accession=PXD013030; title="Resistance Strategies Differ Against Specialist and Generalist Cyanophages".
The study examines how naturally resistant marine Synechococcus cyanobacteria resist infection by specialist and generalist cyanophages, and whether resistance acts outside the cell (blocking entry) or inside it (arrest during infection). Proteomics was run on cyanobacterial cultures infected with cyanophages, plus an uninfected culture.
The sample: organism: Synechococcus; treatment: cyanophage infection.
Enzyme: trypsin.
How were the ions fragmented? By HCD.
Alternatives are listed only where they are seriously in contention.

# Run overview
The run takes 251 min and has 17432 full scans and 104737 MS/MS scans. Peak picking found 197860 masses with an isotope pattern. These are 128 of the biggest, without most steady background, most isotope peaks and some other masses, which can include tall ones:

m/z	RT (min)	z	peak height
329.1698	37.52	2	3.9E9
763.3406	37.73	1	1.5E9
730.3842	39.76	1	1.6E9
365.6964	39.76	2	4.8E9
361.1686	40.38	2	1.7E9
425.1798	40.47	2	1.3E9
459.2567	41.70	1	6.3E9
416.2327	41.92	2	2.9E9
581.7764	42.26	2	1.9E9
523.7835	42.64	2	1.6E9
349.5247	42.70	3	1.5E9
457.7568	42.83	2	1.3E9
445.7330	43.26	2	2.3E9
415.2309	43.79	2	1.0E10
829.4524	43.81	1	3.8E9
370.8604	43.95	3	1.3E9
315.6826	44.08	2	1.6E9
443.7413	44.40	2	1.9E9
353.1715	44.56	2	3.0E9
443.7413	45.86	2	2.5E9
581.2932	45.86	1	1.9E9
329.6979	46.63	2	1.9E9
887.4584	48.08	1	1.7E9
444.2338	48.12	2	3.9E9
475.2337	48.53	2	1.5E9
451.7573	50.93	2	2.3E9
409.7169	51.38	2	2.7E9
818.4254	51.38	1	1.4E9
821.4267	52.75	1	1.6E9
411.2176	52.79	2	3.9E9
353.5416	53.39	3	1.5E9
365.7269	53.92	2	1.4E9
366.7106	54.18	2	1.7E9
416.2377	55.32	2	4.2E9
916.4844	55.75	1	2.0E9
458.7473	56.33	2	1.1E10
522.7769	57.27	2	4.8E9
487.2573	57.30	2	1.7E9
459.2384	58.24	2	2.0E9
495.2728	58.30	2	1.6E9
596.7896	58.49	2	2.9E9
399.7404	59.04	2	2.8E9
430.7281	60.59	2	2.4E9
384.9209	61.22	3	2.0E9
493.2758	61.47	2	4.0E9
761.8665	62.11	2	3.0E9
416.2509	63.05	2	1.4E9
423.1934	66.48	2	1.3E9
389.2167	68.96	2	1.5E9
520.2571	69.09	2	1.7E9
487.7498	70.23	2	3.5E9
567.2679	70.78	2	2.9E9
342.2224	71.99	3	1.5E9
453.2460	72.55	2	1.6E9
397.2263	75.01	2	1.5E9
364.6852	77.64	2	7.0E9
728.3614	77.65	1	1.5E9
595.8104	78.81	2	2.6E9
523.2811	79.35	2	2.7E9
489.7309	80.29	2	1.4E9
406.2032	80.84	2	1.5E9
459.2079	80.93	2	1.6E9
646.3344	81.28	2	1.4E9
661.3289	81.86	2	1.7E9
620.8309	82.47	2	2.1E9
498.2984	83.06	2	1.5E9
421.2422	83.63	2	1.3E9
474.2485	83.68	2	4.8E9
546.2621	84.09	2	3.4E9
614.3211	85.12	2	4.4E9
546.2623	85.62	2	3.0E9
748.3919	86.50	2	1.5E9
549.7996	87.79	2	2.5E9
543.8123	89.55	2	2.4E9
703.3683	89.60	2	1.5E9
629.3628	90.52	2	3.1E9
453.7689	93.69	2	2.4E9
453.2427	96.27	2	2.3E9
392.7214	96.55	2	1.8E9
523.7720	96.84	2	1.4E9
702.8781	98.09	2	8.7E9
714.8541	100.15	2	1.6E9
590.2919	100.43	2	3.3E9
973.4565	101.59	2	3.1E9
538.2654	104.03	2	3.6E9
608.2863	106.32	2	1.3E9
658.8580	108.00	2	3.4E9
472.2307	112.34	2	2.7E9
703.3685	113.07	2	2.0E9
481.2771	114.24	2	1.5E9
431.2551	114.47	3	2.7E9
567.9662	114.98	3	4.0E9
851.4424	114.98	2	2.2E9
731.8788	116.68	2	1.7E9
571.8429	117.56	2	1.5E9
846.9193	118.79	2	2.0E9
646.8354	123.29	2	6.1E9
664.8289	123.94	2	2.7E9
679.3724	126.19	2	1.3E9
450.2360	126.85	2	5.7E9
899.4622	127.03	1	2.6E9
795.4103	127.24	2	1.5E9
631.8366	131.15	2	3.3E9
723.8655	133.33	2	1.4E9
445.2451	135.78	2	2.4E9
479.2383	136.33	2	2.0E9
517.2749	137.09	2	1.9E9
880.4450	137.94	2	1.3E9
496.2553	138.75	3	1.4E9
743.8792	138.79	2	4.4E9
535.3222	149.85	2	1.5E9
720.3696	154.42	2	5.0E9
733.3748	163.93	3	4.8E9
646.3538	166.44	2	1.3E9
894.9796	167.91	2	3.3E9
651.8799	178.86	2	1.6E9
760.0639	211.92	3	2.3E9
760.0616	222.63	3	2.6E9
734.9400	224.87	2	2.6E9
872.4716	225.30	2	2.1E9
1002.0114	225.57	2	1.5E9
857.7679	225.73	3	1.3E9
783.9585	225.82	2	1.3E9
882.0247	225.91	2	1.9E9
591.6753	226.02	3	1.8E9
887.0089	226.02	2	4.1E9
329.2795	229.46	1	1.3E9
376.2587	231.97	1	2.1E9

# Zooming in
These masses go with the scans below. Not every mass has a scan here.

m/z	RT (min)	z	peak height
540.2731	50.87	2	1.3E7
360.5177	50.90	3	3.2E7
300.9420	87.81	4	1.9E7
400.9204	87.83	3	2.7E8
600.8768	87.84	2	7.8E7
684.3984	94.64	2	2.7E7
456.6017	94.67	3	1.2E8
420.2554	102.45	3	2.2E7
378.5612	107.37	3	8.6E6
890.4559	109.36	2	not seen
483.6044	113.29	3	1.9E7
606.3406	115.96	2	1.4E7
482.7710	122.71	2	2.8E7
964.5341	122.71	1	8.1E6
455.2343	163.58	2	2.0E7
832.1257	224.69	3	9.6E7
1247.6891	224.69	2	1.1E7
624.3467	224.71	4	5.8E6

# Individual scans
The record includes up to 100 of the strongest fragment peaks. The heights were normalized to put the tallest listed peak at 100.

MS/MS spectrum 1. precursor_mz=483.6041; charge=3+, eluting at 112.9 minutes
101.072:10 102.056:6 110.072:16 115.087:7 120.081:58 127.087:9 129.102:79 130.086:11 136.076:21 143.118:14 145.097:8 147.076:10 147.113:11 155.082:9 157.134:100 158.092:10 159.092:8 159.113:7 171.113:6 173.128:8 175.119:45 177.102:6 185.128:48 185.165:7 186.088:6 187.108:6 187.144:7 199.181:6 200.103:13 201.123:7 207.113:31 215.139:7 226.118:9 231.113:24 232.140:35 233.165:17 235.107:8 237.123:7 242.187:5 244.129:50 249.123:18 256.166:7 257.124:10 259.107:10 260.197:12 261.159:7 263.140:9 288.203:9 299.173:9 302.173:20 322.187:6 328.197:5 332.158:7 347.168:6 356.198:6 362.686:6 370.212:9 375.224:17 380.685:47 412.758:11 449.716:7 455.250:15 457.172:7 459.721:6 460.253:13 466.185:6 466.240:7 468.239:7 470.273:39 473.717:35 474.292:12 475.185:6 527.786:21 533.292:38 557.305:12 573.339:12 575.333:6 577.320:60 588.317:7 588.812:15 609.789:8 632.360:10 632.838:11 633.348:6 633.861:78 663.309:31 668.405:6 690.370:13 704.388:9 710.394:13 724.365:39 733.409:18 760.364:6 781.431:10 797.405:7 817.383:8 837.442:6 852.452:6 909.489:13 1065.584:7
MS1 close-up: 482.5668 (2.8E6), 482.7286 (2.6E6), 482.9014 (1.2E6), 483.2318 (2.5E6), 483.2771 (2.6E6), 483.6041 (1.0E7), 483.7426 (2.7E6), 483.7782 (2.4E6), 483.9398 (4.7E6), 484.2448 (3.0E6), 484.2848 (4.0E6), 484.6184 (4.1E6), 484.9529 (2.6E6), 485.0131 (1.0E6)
Top candidate: ALAQGVGAAHIIDGR
Confidence in the match: near certain
What each peak is: 101.072 is immonium Q; 110.072 is immonium H; 157.134 is a2+; 158.092 is y1-NH3+; 175.119 is y1+; 185.128 is b2+; 200.103 is internal GAA; 232.140 is y2+; 256.166 is b3+; 257.124 is internal AQG; 299.173 is internal VGAA; 322.187 is internal AHI; 347.168 is y3+; 356.198 is internal AQGV; 370.212 is internal LAQG; 455.250 is y9++; 460.253 is y4+; 533.292 is y11++; 573.339 is y5+; 588.317 is y12-H2O++; 588.812 is y12-NH3++; 632.838 is y13++; 633.348 is y13++ M+1; 710.394 is y6+; 781.431 is y7+; 909.489 is y9+; 1065.584 is y11+

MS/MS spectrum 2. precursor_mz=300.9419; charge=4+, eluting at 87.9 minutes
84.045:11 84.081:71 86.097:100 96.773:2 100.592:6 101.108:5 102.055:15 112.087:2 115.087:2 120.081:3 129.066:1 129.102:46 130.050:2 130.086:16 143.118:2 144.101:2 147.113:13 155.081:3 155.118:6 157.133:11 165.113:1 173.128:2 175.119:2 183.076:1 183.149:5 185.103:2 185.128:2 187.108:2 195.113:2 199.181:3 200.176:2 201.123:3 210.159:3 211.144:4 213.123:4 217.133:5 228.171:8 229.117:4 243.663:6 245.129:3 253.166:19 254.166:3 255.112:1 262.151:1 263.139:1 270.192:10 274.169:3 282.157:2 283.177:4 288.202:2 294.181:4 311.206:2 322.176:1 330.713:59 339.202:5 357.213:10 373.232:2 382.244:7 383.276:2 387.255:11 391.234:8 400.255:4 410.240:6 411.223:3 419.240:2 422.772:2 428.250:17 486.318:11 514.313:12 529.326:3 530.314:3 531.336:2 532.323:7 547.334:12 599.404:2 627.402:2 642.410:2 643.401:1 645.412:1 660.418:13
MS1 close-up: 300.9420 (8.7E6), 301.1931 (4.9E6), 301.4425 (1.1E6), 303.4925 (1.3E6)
Top candidate: KVEAIIRPFK
Confidence in the match: near certain
What each peak is: 84.045 is immonium E-H2O; 84.081 is immonium K-NH3; 86.097 is immonium L/I; 101.108 is a1+; 102.055 is immonium E; 112.087 is immonium R-NH3; 120.081 is immonium F; 129.102 is y1-H2O+; 130.086 is y1-NH3+; 147.113 is y1+; 157.133 is internal AI-CO; 185.128 is internal AI; 200.176 is a2+; 201.123 is internal VE-CO; 210.159 is b2-H2O+; 211.144 is b2-NH3+; 217.133 is internal PF-CO; 228.171 is b2+; 229.117 is internal VE; 245.129 is internal PF; 270.192 is internal IR; 274.169 is y4++; 294.181 is y2+; 330.713 is y5++; 339.202 is b3-H2O+; 357.213 is b3+; 383.276 is internal IIR; 387.255 is y6++; 391.234 is y3+; 400.255 is a4+; 410.240 is b4-H2O+; 411.223 is b4-NH3+; 422.772 is y7++; 428.250 is b4+; 514.313 is internal IRPF; 529.326 is y4-H2O+; 547.334 is y4+; 660.418 is y5+

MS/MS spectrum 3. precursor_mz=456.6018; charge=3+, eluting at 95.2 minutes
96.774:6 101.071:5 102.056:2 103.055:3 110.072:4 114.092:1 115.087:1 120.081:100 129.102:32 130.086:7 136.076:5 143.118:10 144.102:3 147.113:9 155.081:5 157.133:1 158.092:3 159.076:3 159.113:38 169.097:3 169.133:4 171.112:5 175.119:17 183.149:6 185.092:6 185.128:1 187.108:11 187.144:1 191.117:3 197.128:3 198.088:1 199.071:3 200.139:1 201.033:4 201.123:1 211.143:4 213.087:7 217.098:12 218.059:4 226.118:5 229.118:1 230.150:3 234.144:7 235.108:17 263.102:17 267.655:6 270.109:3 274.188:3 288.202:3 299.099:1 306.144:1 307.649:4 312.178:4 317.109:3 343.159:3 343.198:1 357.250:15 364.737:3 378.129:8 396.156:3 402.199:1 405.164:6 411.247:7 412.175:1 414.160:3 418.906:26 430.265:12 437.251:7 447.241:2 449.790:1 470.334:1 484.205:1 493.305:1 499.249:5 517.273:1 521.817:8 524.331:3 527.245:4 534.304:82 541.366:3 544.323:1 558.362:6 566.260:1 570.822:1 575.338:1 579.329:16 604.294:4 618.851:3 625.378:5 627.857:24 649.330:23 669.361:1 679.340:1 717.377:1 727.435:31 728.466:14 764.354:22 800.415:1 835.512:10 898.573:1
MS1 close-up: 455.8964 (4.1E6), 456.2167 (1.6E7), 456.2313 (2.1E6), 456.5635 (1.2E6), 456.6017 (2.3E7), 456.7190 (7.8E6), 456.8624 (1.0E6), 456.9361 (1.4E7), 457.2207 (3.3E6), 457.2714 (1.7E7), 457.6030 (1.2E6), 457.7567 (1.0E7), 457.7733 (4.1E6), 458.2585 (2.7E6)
Top candidate: IPDGSGIGIKPVSK
Confidence in the match: near certain
What each peak is: 129.102 is y1-H2O+; 130.086 is y1-NH3+; 147.113 is y1+; 183.149 is a2+; 211.143 is b2+; 234.144 is y2+; 364.737 is y7++; 418.906 is y13+++; 430.265 is y4+; 449.790 is y9++; 493.305 is y10++; 499.249 is a6+; 521.817 is y11++; 527.245 is b6+; 558.362 is y5+; 570.822 is y12-NH3++; 579.329 is y12++; 618.851 is y13-H2O++; 627.857 is y13++; 679.340 is b8-H2O+; 728.466 is y7+; 898.573 is y9+

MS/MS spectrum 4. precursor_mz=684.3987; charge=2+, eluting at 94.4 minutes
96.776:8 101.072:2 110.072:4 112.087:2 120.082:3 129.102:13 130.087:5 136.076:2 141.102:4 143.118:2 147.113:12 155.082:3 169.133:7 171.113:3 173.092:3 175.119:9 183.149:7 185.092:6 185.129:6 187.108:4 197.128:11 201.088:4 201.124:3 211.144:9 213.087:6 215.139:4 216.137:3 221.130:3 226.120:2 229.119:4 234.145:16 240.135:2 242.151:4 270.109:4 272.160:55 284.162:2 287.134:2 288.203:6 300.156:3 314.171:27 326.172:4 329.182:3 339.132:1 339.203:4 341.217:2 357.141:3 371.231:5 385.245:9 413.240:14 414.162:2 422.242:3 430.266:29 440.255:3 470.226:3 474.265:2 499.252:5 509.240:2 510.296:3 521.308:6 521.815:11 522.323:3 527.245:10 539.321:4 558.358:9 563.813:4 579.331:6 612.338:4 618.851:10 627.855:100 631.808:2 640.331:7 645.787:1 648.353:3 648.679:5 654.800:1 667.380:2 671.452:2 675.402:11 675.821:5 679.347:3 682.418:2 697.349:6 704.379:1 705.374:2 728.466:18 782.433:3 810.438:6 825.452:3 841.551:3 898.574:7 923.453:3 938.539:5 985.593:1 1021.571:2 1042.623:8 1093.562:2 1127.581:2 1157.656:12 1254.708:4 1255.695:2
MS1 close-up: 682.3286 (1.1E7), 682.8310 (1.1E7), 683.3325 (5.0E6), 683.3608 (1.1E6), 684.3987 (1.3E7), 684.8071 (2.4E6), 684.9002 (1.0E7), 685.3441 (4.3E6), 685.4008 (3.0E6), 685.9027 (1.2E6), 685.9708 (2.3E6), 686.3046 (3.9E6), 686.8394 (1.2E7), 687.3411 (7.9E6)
The same neutral mass as scan 3, at another charge. Shared peaks include that scan's y2+, y4+, y5+, y7+, y9+, y11++, y12++ and y13++.
Top candidate: IPDGSGIGIKPVSK
Confidence in the match: near certain
What each peak is: 129.102 is y1-H2O+; 130.087 is y1-NH3+; 143.118 is internal GI-CO; 147.113 is y1+; 169.133 is internal PV-CO; 171.113 is internal GI; 183.149 is a2+; 185.092 is internal PD-CO; 187.108 is internal VS; 197.128 is internal PV; 211.144 is b2+; 213.087 is internal PD; 216.137 is y2-H2O+; 234.145 is y2+; 270.109 is internal PDG; 284.162 is internal PVS; 326.172 is b3+; 341.217 is internal GIGI; 357.141 is internal PDGS; 413.240 is y4-NH3+; 414.162 is internal PDGSG; 430.266 is y4+; 470.226 is b5+; 499.252 is a6+; 509.240 is b6-H2O+; 521.815 is y11++; 522.323 is y11++ M+1; 527.245 is b6+; 558.358 is y5+; 579.331 is y12++; 612.338 is a7+; 618.851 is y13-H2O++; 627.855 is y13++; 640.331 is b7+; 671.452 is y6+; 675.402 is precursor-H2O++; 679.347 is b8-H2O+; 697.349 is b8+; 728.466 is y7+; 782.433 is a9+; 810.438 is b9+; 841.551 is y8+; 898.574 is y9+; 938.539 is b10+; 985.593 is y10+; 1042.623 is y11+; 1157.656 is y12+; 1254.708 is y13+; 1255.695 is y13+ M+1

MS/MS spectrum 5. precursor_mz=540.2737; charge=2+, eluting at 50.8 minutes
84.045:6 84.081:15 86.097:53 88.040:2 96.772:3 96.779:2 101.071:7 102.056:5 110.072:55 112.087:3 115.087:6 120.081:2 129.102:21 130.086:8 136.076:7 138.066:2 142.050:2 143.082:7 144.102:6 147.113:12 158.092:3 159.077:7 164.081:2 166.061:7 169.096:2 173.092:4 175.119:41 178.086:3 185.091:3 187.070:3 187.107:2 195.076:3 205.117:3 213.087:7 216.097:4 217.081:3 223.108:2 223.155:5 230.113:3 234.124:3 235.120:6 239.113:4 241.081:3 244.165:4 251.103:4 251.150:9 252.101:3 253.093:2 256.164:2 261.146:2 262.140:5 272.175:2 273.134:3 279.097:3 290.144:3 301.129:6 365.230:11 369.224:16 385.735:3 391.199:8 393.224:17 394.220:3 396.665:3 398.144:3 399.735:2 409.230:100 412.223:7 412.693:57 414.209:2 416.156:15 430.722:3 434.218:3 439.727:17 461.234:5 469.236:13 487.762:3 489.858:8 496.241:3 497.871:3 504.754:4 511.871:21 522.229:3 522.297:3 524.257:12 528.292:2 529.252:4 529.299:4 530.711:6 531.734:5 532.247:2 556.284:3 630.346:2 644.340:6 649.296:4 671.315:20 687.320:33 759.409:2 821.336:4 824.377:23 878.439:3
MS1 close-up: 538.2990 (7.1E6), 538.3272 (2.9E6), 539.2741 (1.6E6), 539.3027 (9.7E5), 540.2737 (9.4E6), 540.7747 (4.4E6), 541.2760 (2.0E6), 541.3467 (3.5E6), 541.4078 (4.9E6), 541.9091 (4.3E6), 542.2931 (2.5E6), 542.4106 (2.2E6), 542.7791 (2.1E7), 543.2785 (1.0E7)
Top candidate: AAIHYDPHR
Confidence in the match: near certain
What each peak is: 86.097 is immonium L/I; 88.040 is immonium D; 110.072 is immonium H; 112.087 is immonium R-NH3; 115.087 is a2+; 136.076 is immonium Y; 143.082 is b2+; 158.092 is y1-NH3+; 175.119 is y1+; 185.091 is internal DP-CO; 213.087 is internal DP; 223.155 is internal IH-CO; 235.120 is internal PH; 251.103 is internal YD-CO; 251.150 is internal IH; 256.164 is b3+; 273.134 is internal HY-CO; 279.097 is internal YD; 301.129 is internal HY; 365.230 is a4+; 393.224 is b4+; 394.220 is b4+ M+1; 409.230 is y3+; 412.693 is y6++; 414.209 is internal IHY; 416.156 is internal HYD; 469.236 is y7++; 496.241 is y8-NH3++; 504.754 is y8++; 524.257 is y4+; 528.292 is a5+; 556.284 is b5+; 671.315 is b6+; 687.320 is y5+; 824.377 is y6+

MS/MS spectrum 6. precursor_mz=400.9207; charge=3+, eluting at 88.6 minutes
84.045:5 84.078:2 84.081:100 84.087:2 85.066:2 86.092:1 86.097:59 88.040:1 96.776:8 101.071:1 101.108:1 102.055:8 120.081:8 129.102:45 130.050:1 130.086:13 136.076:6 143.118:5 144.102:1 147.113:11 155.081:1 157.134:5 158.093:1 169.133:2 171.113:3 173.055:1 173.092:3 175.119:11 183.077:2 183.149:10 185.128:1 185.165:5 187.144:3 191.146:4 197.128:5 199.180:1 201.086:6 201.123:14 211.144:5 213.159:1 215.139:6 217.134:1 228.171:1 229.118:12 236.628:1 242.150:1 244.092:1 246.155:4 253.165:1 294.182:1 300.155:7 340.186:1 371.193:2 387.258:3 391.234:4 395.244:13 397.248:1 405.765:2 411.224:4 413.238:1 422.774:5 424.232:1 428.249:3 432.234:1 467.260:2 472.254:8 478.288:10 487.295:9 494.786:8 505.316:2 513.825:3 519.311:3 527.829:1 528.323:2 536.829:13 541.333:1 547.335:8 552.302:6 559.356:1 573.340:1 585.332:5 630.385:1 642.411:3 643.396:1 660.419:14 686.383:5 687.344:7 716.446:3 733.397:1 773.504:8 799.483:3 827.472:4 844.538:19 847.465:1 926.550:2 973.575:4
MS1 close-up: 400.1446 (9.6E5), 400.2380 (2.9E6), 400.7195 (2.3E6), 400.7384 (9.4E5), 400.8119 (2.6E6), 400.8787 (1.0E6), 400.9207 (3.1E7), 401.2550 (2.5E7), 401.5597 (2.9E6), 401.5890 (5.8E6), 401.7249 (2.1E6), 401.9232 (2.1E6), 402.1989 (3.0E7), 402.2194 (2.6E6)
Same neutral mass as scan 2, at another charge. The peaks in common include that scan's b4+, y1+, y2+, y3+, y4+, y5+, y6++ and y7++.
Top candidate: KVEAIIRPFK
Confidence in the match: near certain
What each peak is: 84.045 is immonium E-H2O; 84.081 is immonium K-NH3; 86.097 is immonium L/I; 101.108 is a1+; 102.055 is immonium E; 120.081 is immonium F; 129.102 is y1-H2O+; 130.086 is y1-NH3+; 147.113 is y1+; 211.144 is b2-NH3+; 228.171 is b2+; 294.182 is y2+; 300.155 is internal VEA; 340.186 is b3-NH3+; 387.258 is y6++; 391.234 is y3+; 395.244 is precursor-NH3+++; 397.248 is b7-NH3++; 405.765 is b7++; 411.224 is b4-NH3+; 413.238 is internal VEAI; 422.774 is y7++; 428.249 is b4+; 478.288 is y8-H2O++; 487.295 is y8++; 519.311 is b9-NH3++; 527.829 is b9++; 528.323 is y9-NH3++; 536.829 is y9++; 541.333 is b5+; 547.335 is y4+; 643.396 is y5-NH3+; 660.419 is y5+; 773.504 is y6+; 844.538 is y7+; 973.575 is y8+

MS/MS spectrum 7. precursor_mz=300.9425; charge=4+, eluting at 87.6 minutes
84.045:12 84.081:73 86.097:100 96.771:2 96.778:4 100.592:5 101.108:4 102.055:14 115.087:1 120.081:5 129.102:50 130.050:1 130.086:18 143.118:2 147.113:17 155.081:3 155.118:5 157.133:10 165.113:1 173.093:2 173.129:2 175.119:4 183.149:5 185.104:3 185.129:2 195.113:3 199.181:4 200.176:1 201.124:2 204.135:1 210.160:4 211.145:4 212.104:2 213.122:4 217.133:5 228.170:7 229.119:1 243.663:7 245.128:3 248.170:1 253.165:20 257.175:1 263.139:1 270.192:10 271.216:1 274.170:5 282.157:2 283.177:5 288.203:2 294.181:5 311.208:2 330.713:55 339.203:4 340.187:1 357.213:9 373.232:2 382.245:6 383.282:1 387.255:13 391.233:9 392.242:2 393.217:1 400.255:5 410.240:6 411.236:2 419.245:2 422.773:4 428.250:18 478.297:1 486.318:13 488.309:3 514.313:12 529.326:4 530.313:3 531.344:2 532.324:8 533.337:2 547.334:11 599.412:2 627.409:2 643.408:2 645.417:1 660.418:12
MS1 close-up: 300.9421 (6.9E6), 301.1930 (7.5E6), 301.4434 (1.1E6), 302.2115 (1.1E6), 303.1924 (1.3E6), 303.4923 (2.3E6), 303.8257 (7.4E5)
The same neutral mass as scan 6, at another charge. Recurring here: that scan's b4+, y1+, y2+, y3+, y4+, y5+, y6++ and y7++.
Top candidate: KVEAIIRPFK
Confidence in the match: near certain
What each peak is: 84.045 is immonium E-H2O; 84.081 is immonium K-NH3; 86.097 is immonium L/I; 101.108 is a1+; 102.055 is immonium E; 120.081 is immonium F; 129.102 is y1-H2O+; 130.086 is y1-NH3+; 147.113 is y1+; 157.133 is internal AI-CO; 185.129 is internal AI; 200.176 is a2+; 201.124 is internal VE-CO; 210.160 is b2-H2O+; 211.145 is b2-NH3+; 217.133 is internal PF-CO; 228.170 is b2+; 229.119 is internal VE; 245.128 is internal PF; 270.192 is internal IR; 274.170 is y4++; 294.181 is y2+; 330.713 is y5++; 339.203 is b3-H2O+; 340.187 is b3-NH3+; 357.213 is b3+; 383.282 is internal IIR; 387.255 is y6++; 391.233 is y3+; 392.242 is y3+ M+1; 400.255 is a4+; 410.240 is b4-H2O+; 411.236 is b4-H2O+ M+1; 422.773 is y7++; 428.250 is b4+; 514.313 is internal IRPF; 529.326 is y4-H2O+; 530.313 is y4-NH3+; 547.334 is y4+; 660.418 is y5+

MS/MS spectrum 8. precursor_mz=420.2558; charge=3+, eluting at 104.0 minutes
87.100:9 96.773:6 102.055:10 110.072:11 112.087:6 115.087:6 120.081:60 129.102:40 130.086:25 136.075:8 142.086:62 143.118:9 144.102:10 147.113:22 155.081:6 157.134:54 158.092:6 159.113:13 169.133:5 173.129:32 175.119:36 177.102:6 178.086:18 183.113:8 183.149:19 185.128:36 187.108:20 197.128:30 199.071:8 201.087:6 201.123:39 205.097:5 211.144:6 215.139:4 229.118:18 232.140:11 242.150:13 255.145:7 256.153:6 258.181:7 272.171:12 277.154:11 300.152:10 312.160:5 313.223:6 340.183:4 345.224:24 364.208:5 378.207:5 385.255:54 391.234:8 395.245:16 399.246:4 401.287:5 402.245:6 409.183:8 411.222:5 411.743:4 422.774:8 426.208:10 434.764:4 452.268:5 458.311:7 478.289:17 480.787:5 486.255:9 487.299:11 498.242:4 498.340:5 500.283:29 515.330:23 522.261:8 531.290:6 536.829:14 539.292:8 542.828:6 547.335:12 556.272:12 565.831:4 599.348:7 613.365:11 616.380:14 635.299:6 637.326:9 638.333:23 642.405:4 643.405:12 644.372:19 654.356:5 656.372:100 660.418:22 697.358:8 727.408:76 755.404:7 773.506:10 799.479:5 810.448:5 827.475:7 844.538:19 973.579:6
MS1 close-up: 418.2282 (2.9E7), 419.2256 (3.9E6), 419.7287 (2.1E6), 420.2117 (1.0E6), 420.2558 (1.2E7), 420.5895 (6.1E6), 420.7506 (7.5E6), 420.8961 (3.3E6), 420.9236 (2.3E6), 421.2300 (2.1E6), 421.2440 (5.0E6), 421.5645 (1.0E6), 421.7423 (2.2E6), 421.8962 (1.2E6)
Relative to scan 7, the neutral mass is about 58.00 Da heavier. Shared peaks include that scan's y1+, y3+, y4+, y5+ and y7++. Shifted by that mass: that scan's b4+ to 486.255.
Top candidate: K(cm)VEAIIRPFK
Confidence in the match: likely
What each peak is: 102.055 is immonium E; 112.087 is immonium R-NH3; 120.081 is immonium F; 129.102 is y1-H2O+; 130.086 is y1-NH3+; 147.113 is y1+; 159.113 is a1+; 258.181 is a2+; 277.154 is y2-NH3+; 300.152 is internal VEA; 391.234 is y3+; 422.774 is y7++; 434.764 is b7++; 478.289 is y8-H2O++; 486.255 is b4+; 487.299 is y8++; 536.829 is y9++; 547.335 is y4+; 660.418 is y5+; 773.506 is y6+; 844.538 is y7+; 973.579 is y8+

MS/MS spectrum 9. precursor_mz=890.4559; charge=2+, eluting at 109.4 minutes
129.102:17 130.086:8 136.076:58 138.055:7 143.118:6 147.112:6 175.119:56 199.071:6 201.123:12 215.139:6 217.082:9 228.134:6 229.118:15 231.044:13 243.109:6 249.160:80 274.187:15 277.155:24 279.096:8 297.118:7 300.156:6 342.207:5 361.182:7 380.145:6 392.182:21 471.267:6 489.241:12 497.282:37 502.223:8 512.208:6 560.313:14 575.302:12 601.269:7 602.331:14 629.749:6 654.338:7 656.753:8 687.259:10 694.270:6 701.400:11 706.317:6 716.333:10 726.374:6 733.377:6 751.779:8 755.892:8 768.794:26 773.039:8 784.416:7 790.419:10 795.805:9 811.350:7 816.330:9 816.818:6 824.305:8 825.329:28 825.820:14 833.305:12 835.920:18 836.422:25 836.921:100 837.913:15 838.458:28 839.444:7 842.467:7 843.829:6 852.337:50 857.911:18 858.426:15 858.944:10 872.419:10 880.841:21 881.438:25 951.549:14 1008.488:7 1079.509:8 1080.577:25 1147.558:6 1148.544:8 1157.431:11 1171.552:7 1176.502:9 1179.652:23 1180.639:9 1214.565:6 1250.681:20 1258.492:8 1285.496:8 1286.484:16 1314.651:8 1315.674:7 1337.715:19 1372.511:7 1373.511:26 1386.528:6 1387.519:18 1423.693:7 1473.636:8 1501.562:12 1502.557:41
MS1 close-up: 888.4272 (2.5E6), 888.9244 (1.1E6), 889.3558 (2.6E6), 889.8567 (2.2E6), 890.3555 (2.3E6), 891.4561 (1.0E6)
Top candidate: VDGQSNVEIHVLQGER
Confidence in the match: near certain
What each peak is: 175.119 is y1+; 361.182 is y3+; 489.241 is y4+; 601.269 is b6+; 602.331 is y5+; 701.400 is y6+; 811.350 is b8-H2O+; 838.458 is y7+; 881.438 is precursor-H2O++; 951.549 is y8+; 1079.509 is b10+; 1080.577 is y9+; 1179.652 is y10+; 1180.639 is y10+ M+1

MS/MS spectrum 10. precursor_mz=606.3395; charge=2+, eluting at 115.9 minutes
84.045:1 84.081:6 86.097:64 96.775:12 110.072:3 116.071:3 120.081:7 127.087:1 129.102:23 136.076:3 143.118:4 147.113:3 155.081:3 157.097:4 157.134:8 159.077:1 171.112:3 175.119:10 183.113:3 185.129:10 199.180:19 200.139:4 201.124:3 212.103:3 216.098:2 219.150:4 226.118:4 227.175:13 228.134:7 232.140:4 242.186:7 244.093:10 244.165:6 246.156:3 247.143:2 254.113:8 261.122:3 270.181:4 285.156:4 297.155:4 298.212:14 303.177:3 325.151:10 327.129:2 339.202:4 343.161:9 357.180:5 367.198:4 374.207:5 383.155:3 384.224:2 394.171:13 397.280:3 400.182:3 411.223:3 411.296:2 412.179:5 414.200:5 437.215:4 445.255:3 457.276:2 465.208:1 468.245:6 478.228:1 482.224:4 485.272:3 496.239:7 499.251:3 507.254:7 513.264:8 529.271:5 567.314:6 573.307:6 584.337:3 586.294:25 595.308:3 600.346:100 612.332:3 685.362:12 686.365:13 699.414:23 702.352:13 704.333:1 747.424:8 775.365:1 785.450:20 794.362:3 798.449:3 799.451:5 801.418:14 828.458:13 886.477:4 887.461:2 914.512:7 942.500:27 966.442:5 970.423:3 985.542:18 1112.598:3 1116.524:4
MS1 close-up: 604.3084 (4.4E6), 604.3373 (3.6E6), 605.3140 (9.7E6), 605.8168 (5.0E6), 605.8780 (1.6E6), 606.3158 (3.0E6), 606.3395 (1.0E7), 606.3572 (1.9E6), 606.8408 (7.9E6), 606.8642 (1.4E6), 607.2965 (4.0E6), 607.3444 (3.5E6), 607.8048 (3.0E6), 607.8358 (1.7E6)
Top candidate: VGINEVPSGLAR
Confidence in the match: near certain
What each peak is: 84.045 is immonium E-H2O; 86.097 is immonium L/I; 129.102 is a2+; 157.097 is b2+; 175.119 is y1+; 242.186 is a3+; 246.156 is y2+; 270.181 is b3+; 285.156 is internal GIN; 325.151 is internal NEV-H2O; 343.161 is internal NEV; 357.180 is internal INE; 367.198 is b4-NH3+; 384.224 is b4+; 414.200 is internal GINE; 485.272 is a5+; 496.239 is b5-NH3+; 513.264 is b5+; 584.337 is a6+; 595.308 is b6-NH3+; 600.346 is y6+; 612.332 is b6+; 699.414 is y7+; 828.458 is y8+; 942.500 is y9+; 1112.598 is y11+

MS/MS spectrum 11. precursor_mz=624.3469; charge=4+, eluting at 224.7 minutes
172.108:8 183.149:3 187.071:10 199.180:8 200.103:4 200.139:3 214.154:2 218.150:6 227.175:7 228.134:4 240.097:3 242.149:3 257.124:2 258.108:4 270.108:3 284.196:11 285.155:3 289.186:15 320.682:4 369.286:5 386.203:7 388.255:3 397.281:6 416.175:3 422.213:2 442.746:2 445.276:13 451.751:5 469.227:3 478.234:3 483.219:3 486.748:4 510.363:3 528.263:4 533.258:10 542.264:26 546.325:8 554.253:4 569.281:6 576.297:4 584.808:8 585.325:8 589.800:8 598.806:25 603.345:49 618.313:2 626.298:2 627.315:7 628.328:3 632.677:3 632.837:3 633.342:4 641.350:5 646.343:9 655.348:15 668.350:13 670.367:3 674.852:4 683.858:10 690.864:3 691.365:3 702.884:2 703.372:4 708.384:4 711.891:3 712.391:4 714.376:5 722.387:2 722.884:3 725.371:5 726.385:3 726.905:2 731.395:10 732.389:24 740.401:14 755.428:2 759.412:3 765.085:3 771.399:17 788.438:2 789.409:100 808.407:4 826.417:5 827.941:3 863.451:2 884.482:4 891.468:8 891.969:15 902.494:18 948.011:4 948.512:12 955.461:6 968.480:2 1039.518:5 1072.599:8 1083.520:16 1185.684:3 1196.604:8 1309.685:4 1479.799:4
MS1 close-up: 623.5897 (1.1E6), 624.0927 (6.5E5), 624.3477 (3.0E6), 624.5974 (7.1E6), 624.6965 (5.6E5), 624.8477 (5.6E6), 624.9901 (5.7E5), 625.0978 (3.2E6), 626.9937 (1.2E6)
Top candidate: LGHNFVGTEQILLGLIGEGTGVAAK
Confidence in the match: near certain
What each peak is: 187.071 is internal GE; 199.180 is internal IL-CO; 200.139 is y2-H2O+; 214.154 is internal QI-CO; 218.150 is y2+; 227.175 is internal IL; 228.134 is internal GVA; 240.097 is internal EQ-H2O; 242.149 is internal QI; 258.108 is internal EQ; 284.196 is internal LLG; 289.186 is y3+; 386.203 is y9-H2O++; 388.255 is y4+; 397.281 is internal ILLG; 416.175 is internal GTEQ; 422.213 is b4+; 442.746 is y10-H2O++; 445.276 is y5+; 451.751 is y10++; 469.227 is b9-H2O++; 478.234 is b9++; 533.258 is b10-H2O++; 542.264 is b10++; 546.325 is y6+; 569.281 is b5+; 589.800 is b11-H2O++; 598.806 is b11++; 603.345 is y7+; 646.343 is b12-H2O++; 655.348 is b12++; 668.350 is b6+; 702.884 is b13-H2O++; 703.372 is b13-NH3++; 711.891 is b13++; 712.391 is b13++ M+1; 714.376 is y8-H2O+; 725.371 is b7+; 726.385 is b7+ M+1; 731.395 is b14-H2O++; 732.389 is y8+; 740.401 is b14++; 771.399 is y9-H2O+; 789.409 is y9+; 808.407 is b8-H2O+; 826.417 is b8+; 884.482 is y10-H2O+; 902.494 is y10+; 955.461 is b9+; 1072.599 is y12+; 1083.520 is b10+; 1185.684 is y13+; 1196.604 is b11+; 1309.685 is b12+; 1479.799 is b14+

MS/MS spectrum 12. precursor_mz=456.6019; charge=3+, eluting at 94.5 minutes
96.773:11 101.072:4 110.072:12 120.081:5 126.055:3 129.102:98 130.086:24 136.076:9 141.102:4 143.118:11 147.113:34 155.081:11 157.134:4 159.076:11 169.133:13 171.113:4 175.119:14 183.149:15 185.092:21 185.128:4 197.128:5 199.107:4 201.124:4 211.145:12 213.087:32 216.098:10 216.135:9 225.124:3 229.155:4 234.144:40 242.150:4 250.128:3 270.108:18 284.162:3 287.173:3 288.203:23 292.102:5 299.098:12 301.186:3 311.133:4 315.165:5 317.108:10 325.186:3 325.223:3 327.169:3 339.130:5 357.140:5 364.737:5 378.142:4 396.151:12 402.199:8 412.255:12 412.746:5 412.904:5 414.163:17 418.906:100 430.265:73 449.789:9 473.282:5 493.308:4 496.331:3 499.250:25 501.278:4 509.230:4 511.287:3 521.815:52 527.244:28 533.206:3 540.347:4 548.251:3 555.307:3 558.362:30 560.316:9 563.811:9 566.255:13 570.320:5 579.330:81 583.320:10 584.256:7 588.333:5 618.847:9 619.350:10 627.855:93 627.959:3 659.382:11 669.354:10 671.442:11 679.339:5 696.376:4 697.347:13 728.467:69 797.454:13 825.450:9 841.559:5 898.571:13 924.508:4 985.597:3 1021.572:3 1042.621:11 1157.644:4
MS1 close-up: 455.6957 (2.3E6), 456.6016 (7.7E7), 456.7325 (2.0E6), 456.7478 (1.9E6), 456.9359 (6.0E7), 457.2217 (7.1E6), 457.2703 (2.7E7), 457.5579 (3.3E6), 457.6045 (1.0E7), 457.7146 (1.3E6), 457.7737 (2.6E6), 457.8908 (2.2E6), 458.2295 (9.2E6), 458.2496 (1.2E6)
The same precursor as scan 3. Shared peaks include that scan's y7++, y9+, y9++, y10++, y11++, y12++, y13++ and y13+++.
Top candidate: IPDGSGIGIKPVSK
Confidence in the match: near certain
What each peak is: 129.102 is y1-H2O+; 130.086 is y1-NH3+; 143.118 is internal GI-CO; 147.113 is y1+; 169.133 is internal PV-CO; 171.113 is internal GI; 183.149 is a2+; 185.092 is internal PD-CO; 197.128 is internal PV; 211.145 is b2+; 213.087 is internal PD; 216.135 is y2-H2O+; 234.144 is y2+; 270.108 is internal PDG; 284.162 is internal PVS; 315.165 is internal GSGI; 317.108 is internal DGSG; 325.223 is internal KPV; 357.140 is internal PDGS; 364.737 is y7++; 412.255 is y4-H2O+; 414.163 is internal PDGSG; 418.906 is y13+++; 430.265 is y4+; 449.789 is y9++; 493.308 is y10++; 499.250 is a6+; 509.230 is b6-H2O+; 521.815 is y11++; 527.244 is b6+; 540.347 is y5-H2O+; 558.362 is y5+; 570.320 is y12-H2O++; 579.330 is y12++; 618.847 is y13-H2O++; 619.350 is y13-NH3++; 627.855 is y13++; 669.354 is a8+; 671.442 is y6+; 679.339 is b8-H2O+; 697.347 is b8+; 728.467 is y7+; 841.559 is y8+; 898.571 is y9+; 985.597 is y10+; 1042.621 is y11+; 1157.644 is y12+

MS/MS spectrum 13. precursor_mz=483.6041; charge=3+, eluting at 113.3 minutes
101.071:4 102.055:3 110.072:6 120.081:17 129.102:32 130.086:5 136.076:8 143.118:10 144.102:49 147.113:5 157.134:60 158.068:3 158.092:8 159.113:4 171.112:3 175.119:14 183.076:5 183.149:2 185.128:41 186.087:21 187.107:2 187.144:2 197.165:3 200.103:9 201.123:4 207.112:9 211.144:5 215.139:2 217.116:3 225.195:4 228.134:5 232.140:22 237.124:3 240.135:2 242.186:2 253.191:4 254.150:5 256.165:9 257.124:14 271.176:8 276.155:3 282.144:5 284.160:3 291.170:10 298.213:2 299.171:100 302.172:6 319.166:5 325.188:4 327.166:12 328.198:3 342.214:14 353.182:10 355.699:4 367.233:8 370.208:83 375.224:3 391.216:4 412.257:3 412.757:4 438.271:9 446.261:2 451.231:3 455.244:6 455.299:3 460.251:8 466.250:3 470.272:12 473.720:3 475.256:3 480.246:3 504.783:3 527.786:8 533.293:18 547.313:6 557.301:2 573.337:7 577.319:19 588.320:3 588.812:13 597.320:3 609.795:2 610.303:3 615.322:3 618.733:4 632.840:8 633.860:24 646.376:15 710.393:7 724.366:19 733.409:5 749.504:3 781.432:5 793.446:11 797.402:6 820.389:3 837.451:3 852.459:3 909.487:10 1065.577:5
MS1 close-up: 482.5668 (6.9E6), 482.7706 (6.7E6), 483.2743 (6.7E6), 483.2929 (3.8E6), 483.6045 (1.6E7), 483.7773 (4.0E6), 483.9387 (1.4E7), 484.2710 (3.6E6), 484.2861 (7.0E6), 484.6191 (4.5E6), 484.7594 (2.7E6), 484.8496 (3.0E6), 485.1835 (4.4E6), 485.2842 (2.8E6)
The same precursor as scan 1 and at about the same time. The peaks in common include scan 1's y5+, y6+, y7+, y9+, y9++, y11+, y11++ and y13++.
Top candidate: ALAQGVGAAHIIDGR
Confidence in the match: near certain
What each peak is: 101.071 is immonium Q; 110.072 is immonium H; 157.134 is a2+; 158.092 is y1-NH3+; 175.119 is y1+; 185.128 is b2+; 200.103 is internal GAA; 228.134 is internal VGA; 232.140 is y2+; 256.165 is b3+; 257.124 is internal AQG; 299.171 is internal VGAA; 355.699 is y6++; 370.208 is internal LAQG; 391.216 is y7++; 455.244 is y9++; 460.251 is y4+; 504.783 is y10++; 533.293 is y11++; 573.337 is y5+; 588.320 is y12-H2O++; 588.812 is y12-NH3++; 632.840 is y13++; 710.393 is y6+; 781.432 is y7+; 852.459 is y8+; 909.487 is y9+; 1065.577 is y11+

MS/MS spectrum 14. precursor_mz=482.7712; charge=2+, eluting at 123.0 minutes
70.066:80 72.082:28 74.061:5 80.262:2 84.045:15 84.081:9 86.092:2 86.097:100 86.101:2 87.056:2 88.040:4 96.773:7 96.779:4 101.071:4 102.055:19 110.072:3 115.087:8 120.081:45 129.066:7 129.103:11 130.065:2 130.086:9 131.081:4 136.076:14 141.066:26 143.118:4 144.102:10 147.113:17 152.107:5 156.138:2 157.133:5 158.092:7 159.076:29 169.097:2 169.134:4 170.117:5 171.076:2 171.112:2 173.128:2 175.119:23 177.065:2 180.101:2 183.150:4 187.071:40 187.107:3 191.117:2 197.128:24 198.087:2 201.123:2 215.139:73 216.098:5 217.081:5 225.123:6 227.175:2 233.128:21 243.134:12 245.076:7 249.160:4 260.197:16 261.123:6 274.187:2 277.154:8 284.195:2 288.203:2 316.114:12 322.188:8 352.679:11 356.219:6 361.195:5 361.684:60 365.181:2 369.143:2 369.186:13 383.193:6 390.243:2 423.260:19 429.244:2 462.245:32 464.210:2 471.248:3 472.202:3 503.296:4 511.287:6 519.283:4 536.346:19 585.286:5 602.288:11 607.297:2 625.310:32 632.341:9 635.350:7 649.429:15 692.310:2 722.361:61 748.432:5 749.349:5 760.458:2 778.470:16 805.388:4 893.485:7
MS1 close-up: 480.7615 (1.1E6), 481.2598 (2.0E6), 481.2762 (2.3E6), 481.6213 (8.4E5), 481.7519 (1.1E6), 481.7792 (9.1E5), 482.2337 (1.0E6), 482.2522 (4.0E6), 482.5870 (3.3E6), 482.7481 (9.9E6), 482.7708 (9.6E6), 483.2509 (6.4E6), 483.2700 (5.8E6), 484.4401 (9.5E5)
Top candidate: ADEILYLK
Confidence in the match: near certain
What each peak is: 84.045 is immonium E-H2O; 84.081 is immonium K-NH3; 86.097 is immonium L/I; 88.040 is immonium D; 102.055 is immonium E; 129.103 is y1-H2O+; 130.086 is y1-NH3+; 136.076 is immonium Y; 147.113 is y1+; 159.076 is a2+; 187.071 is b2+; 260.197 is y2+; 316.114 is b3+; 356.219 is internal EIL; 390.243 is internal ILY; 423.260 is y3+; 471.248 is internal DEIL; 519.283 is internal EILY; 536.346 is y4+; 649.429 is y5+; 760.458 is y6-H2O+; 778.470 is y6+

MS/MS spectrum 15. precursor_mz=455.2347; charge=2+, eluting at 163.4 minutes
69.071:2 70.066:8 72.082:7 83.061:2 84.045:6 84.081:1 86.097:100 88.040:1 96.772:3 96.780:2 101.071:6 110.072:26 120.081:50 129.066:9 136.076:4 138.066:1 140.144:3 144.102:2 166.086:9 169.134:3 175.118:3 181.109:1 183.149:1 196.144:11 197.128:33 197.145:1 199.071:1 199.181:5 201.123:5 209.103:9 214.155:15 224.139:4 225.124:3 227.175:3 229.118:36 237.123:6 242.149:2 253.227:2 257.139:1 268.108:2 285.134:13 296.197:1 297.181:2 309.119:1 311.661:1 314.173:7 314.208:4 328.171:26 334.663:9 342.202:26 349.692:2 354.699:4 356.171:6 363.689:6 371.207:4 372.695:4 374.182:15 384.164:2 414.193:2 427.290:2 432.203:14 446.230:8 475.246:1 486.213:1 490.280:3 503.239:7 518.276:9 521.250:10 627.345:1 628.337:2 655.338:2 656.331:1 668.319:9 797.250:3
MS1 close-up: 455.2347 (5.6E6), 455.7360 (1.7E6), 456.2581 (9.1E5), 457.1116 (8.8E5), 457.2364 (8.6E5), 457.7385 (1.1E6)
Top candidate: QIFFHAF
Confidence in the match: near certain
What each peak is: 84.045 is immonium Q-NH3; 86.097 is immonium L/I; 101.071 is a1+; 110.072 is immonium H; 120.081 is immonium F; 166.086 is y1+; 181.109 is internal HA-CO; 209.103 is internal HA; 214.155 is a2+; 224.139 is b2-H2O+; 225.124 is b2-NH3+; 237.123 is y2+; 242.149 is b2+; 257.139 is internal FH-CO; 285.134 is internal FH; 328.171 is b5-H2O++; 334.663 is y5++; 356.171 is y3-H2O+; 363.689 is b6-H2O++; 371.207 is b3-H2O+; 372.695 is b6++; 374.182 is y3+; 432.203 is internal FFH; 446.230 is precursor-H2O++; 503.239 is y4-H2O+; 518.276 is b4-H2O+; 521.250 is y4+; 655.338 is b5-H2O+; 656.331 is b5-H2O+ M+1; 668.319 is y5+

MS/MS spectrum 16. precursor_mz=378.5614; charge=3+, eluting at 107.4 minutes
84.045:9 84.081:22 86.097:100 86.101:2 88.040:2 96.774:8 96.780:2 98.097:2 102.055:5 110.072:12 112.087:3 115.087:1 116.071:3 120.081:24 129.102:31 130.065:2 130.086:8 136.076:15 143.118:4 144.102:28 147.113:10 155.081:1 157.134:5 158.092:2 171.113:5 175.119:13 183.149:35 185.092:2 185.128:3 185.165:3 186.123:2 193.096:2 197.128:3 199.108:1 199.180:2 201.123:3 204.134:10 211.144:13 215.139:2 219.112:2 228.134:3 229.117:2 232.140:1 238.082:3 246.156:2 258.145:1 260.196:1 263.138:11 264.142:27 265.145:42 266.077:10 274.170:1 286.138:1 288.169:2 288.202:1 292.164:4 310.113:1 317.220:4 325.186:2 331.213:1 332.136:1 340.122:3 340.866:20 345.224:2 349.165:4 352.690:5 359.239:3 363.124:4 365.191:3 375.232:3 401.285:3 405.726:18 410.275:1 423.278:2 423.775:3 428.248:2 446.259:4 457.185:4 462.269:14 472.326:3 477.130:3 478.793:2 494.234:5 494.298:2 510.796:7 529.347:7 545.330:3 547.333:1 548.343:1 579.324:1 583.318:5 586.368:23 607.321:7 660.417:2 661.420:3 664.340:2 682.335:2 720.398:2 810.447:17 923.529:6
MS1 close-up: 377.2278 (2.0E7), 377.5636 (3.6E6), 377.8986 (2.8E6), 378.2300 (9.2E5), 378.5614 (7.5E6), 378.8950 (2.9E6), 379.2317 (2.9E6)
Top candidate: IPLGGLHEIGK
Confidence in the match: likely
Runners-up: LPLGGLHEIGK, long shot
What each peak is, taking the likeliest candidate: 84.045 is immonium E-H2O; 84.081 is immonium K-NH3; 86.097 is immonium L/I; 102.055 is immonium E; 110.072 is immonium H; 129.102 is y1-H2O+; 130.086 is y1-NH3+; 147.113 is y1+; 183.149 is a2+; 186.123 is y2-H2O+; 204.134 is y2+; 211.144 is b2+; 228.134 is internal LGG; 292.164 is y5++; 317.220 is y3+; 325.186 is internal PLGG; 340.866 is y10+++; 365.191 is internal GGLH; 405.726 is y8++; 428.248 is y4-H2O+; 446.259 is y4+; 462.269 is y9++; 510.796 is y10++; 583.318 is y5+; 810.447 is y8+; 923.529 is y9+

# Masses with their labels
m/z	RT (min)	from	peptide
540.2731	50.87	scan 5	AAIHYDPHR
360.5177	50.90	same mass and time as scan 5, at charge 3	AAIHYDPHR
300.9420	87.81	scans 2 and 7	KVEAIIRPFK
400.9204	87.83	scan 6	KVEAIIRPFK
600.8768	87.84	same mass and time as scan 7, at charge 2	KVEAIIRPFK
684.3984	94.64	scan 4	IPDGSGIGIKPVSK
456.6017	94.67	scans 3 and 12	IPDGSGIGIKPVSK
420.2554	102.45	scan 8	K(cm)VEAIIRPFK (uncertain)
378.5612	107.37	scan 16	IPLGGLHEIGK (I or L uncertain)
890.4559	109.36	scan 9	VDGQSNVEIHVLQGER
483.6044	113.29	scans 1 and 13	ALAQGVGAAHIIDGR
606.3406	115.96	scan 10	VGINEVPSGLAR
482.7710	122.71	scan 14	ADEILYLK
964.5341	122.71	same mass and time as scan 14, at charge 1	ADEILYLK
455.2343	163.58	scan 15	QIFFHAF
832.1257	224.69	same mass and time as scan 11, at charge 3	LGHNFVGTEQILLGLIGEGTGVAAK
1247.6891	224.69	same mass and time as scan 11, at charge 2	LGHNFVGTEQILLGLIGEGTGVAAK
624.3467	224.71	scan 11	LGHNFVGTEQILLGLIGEGTGVAAK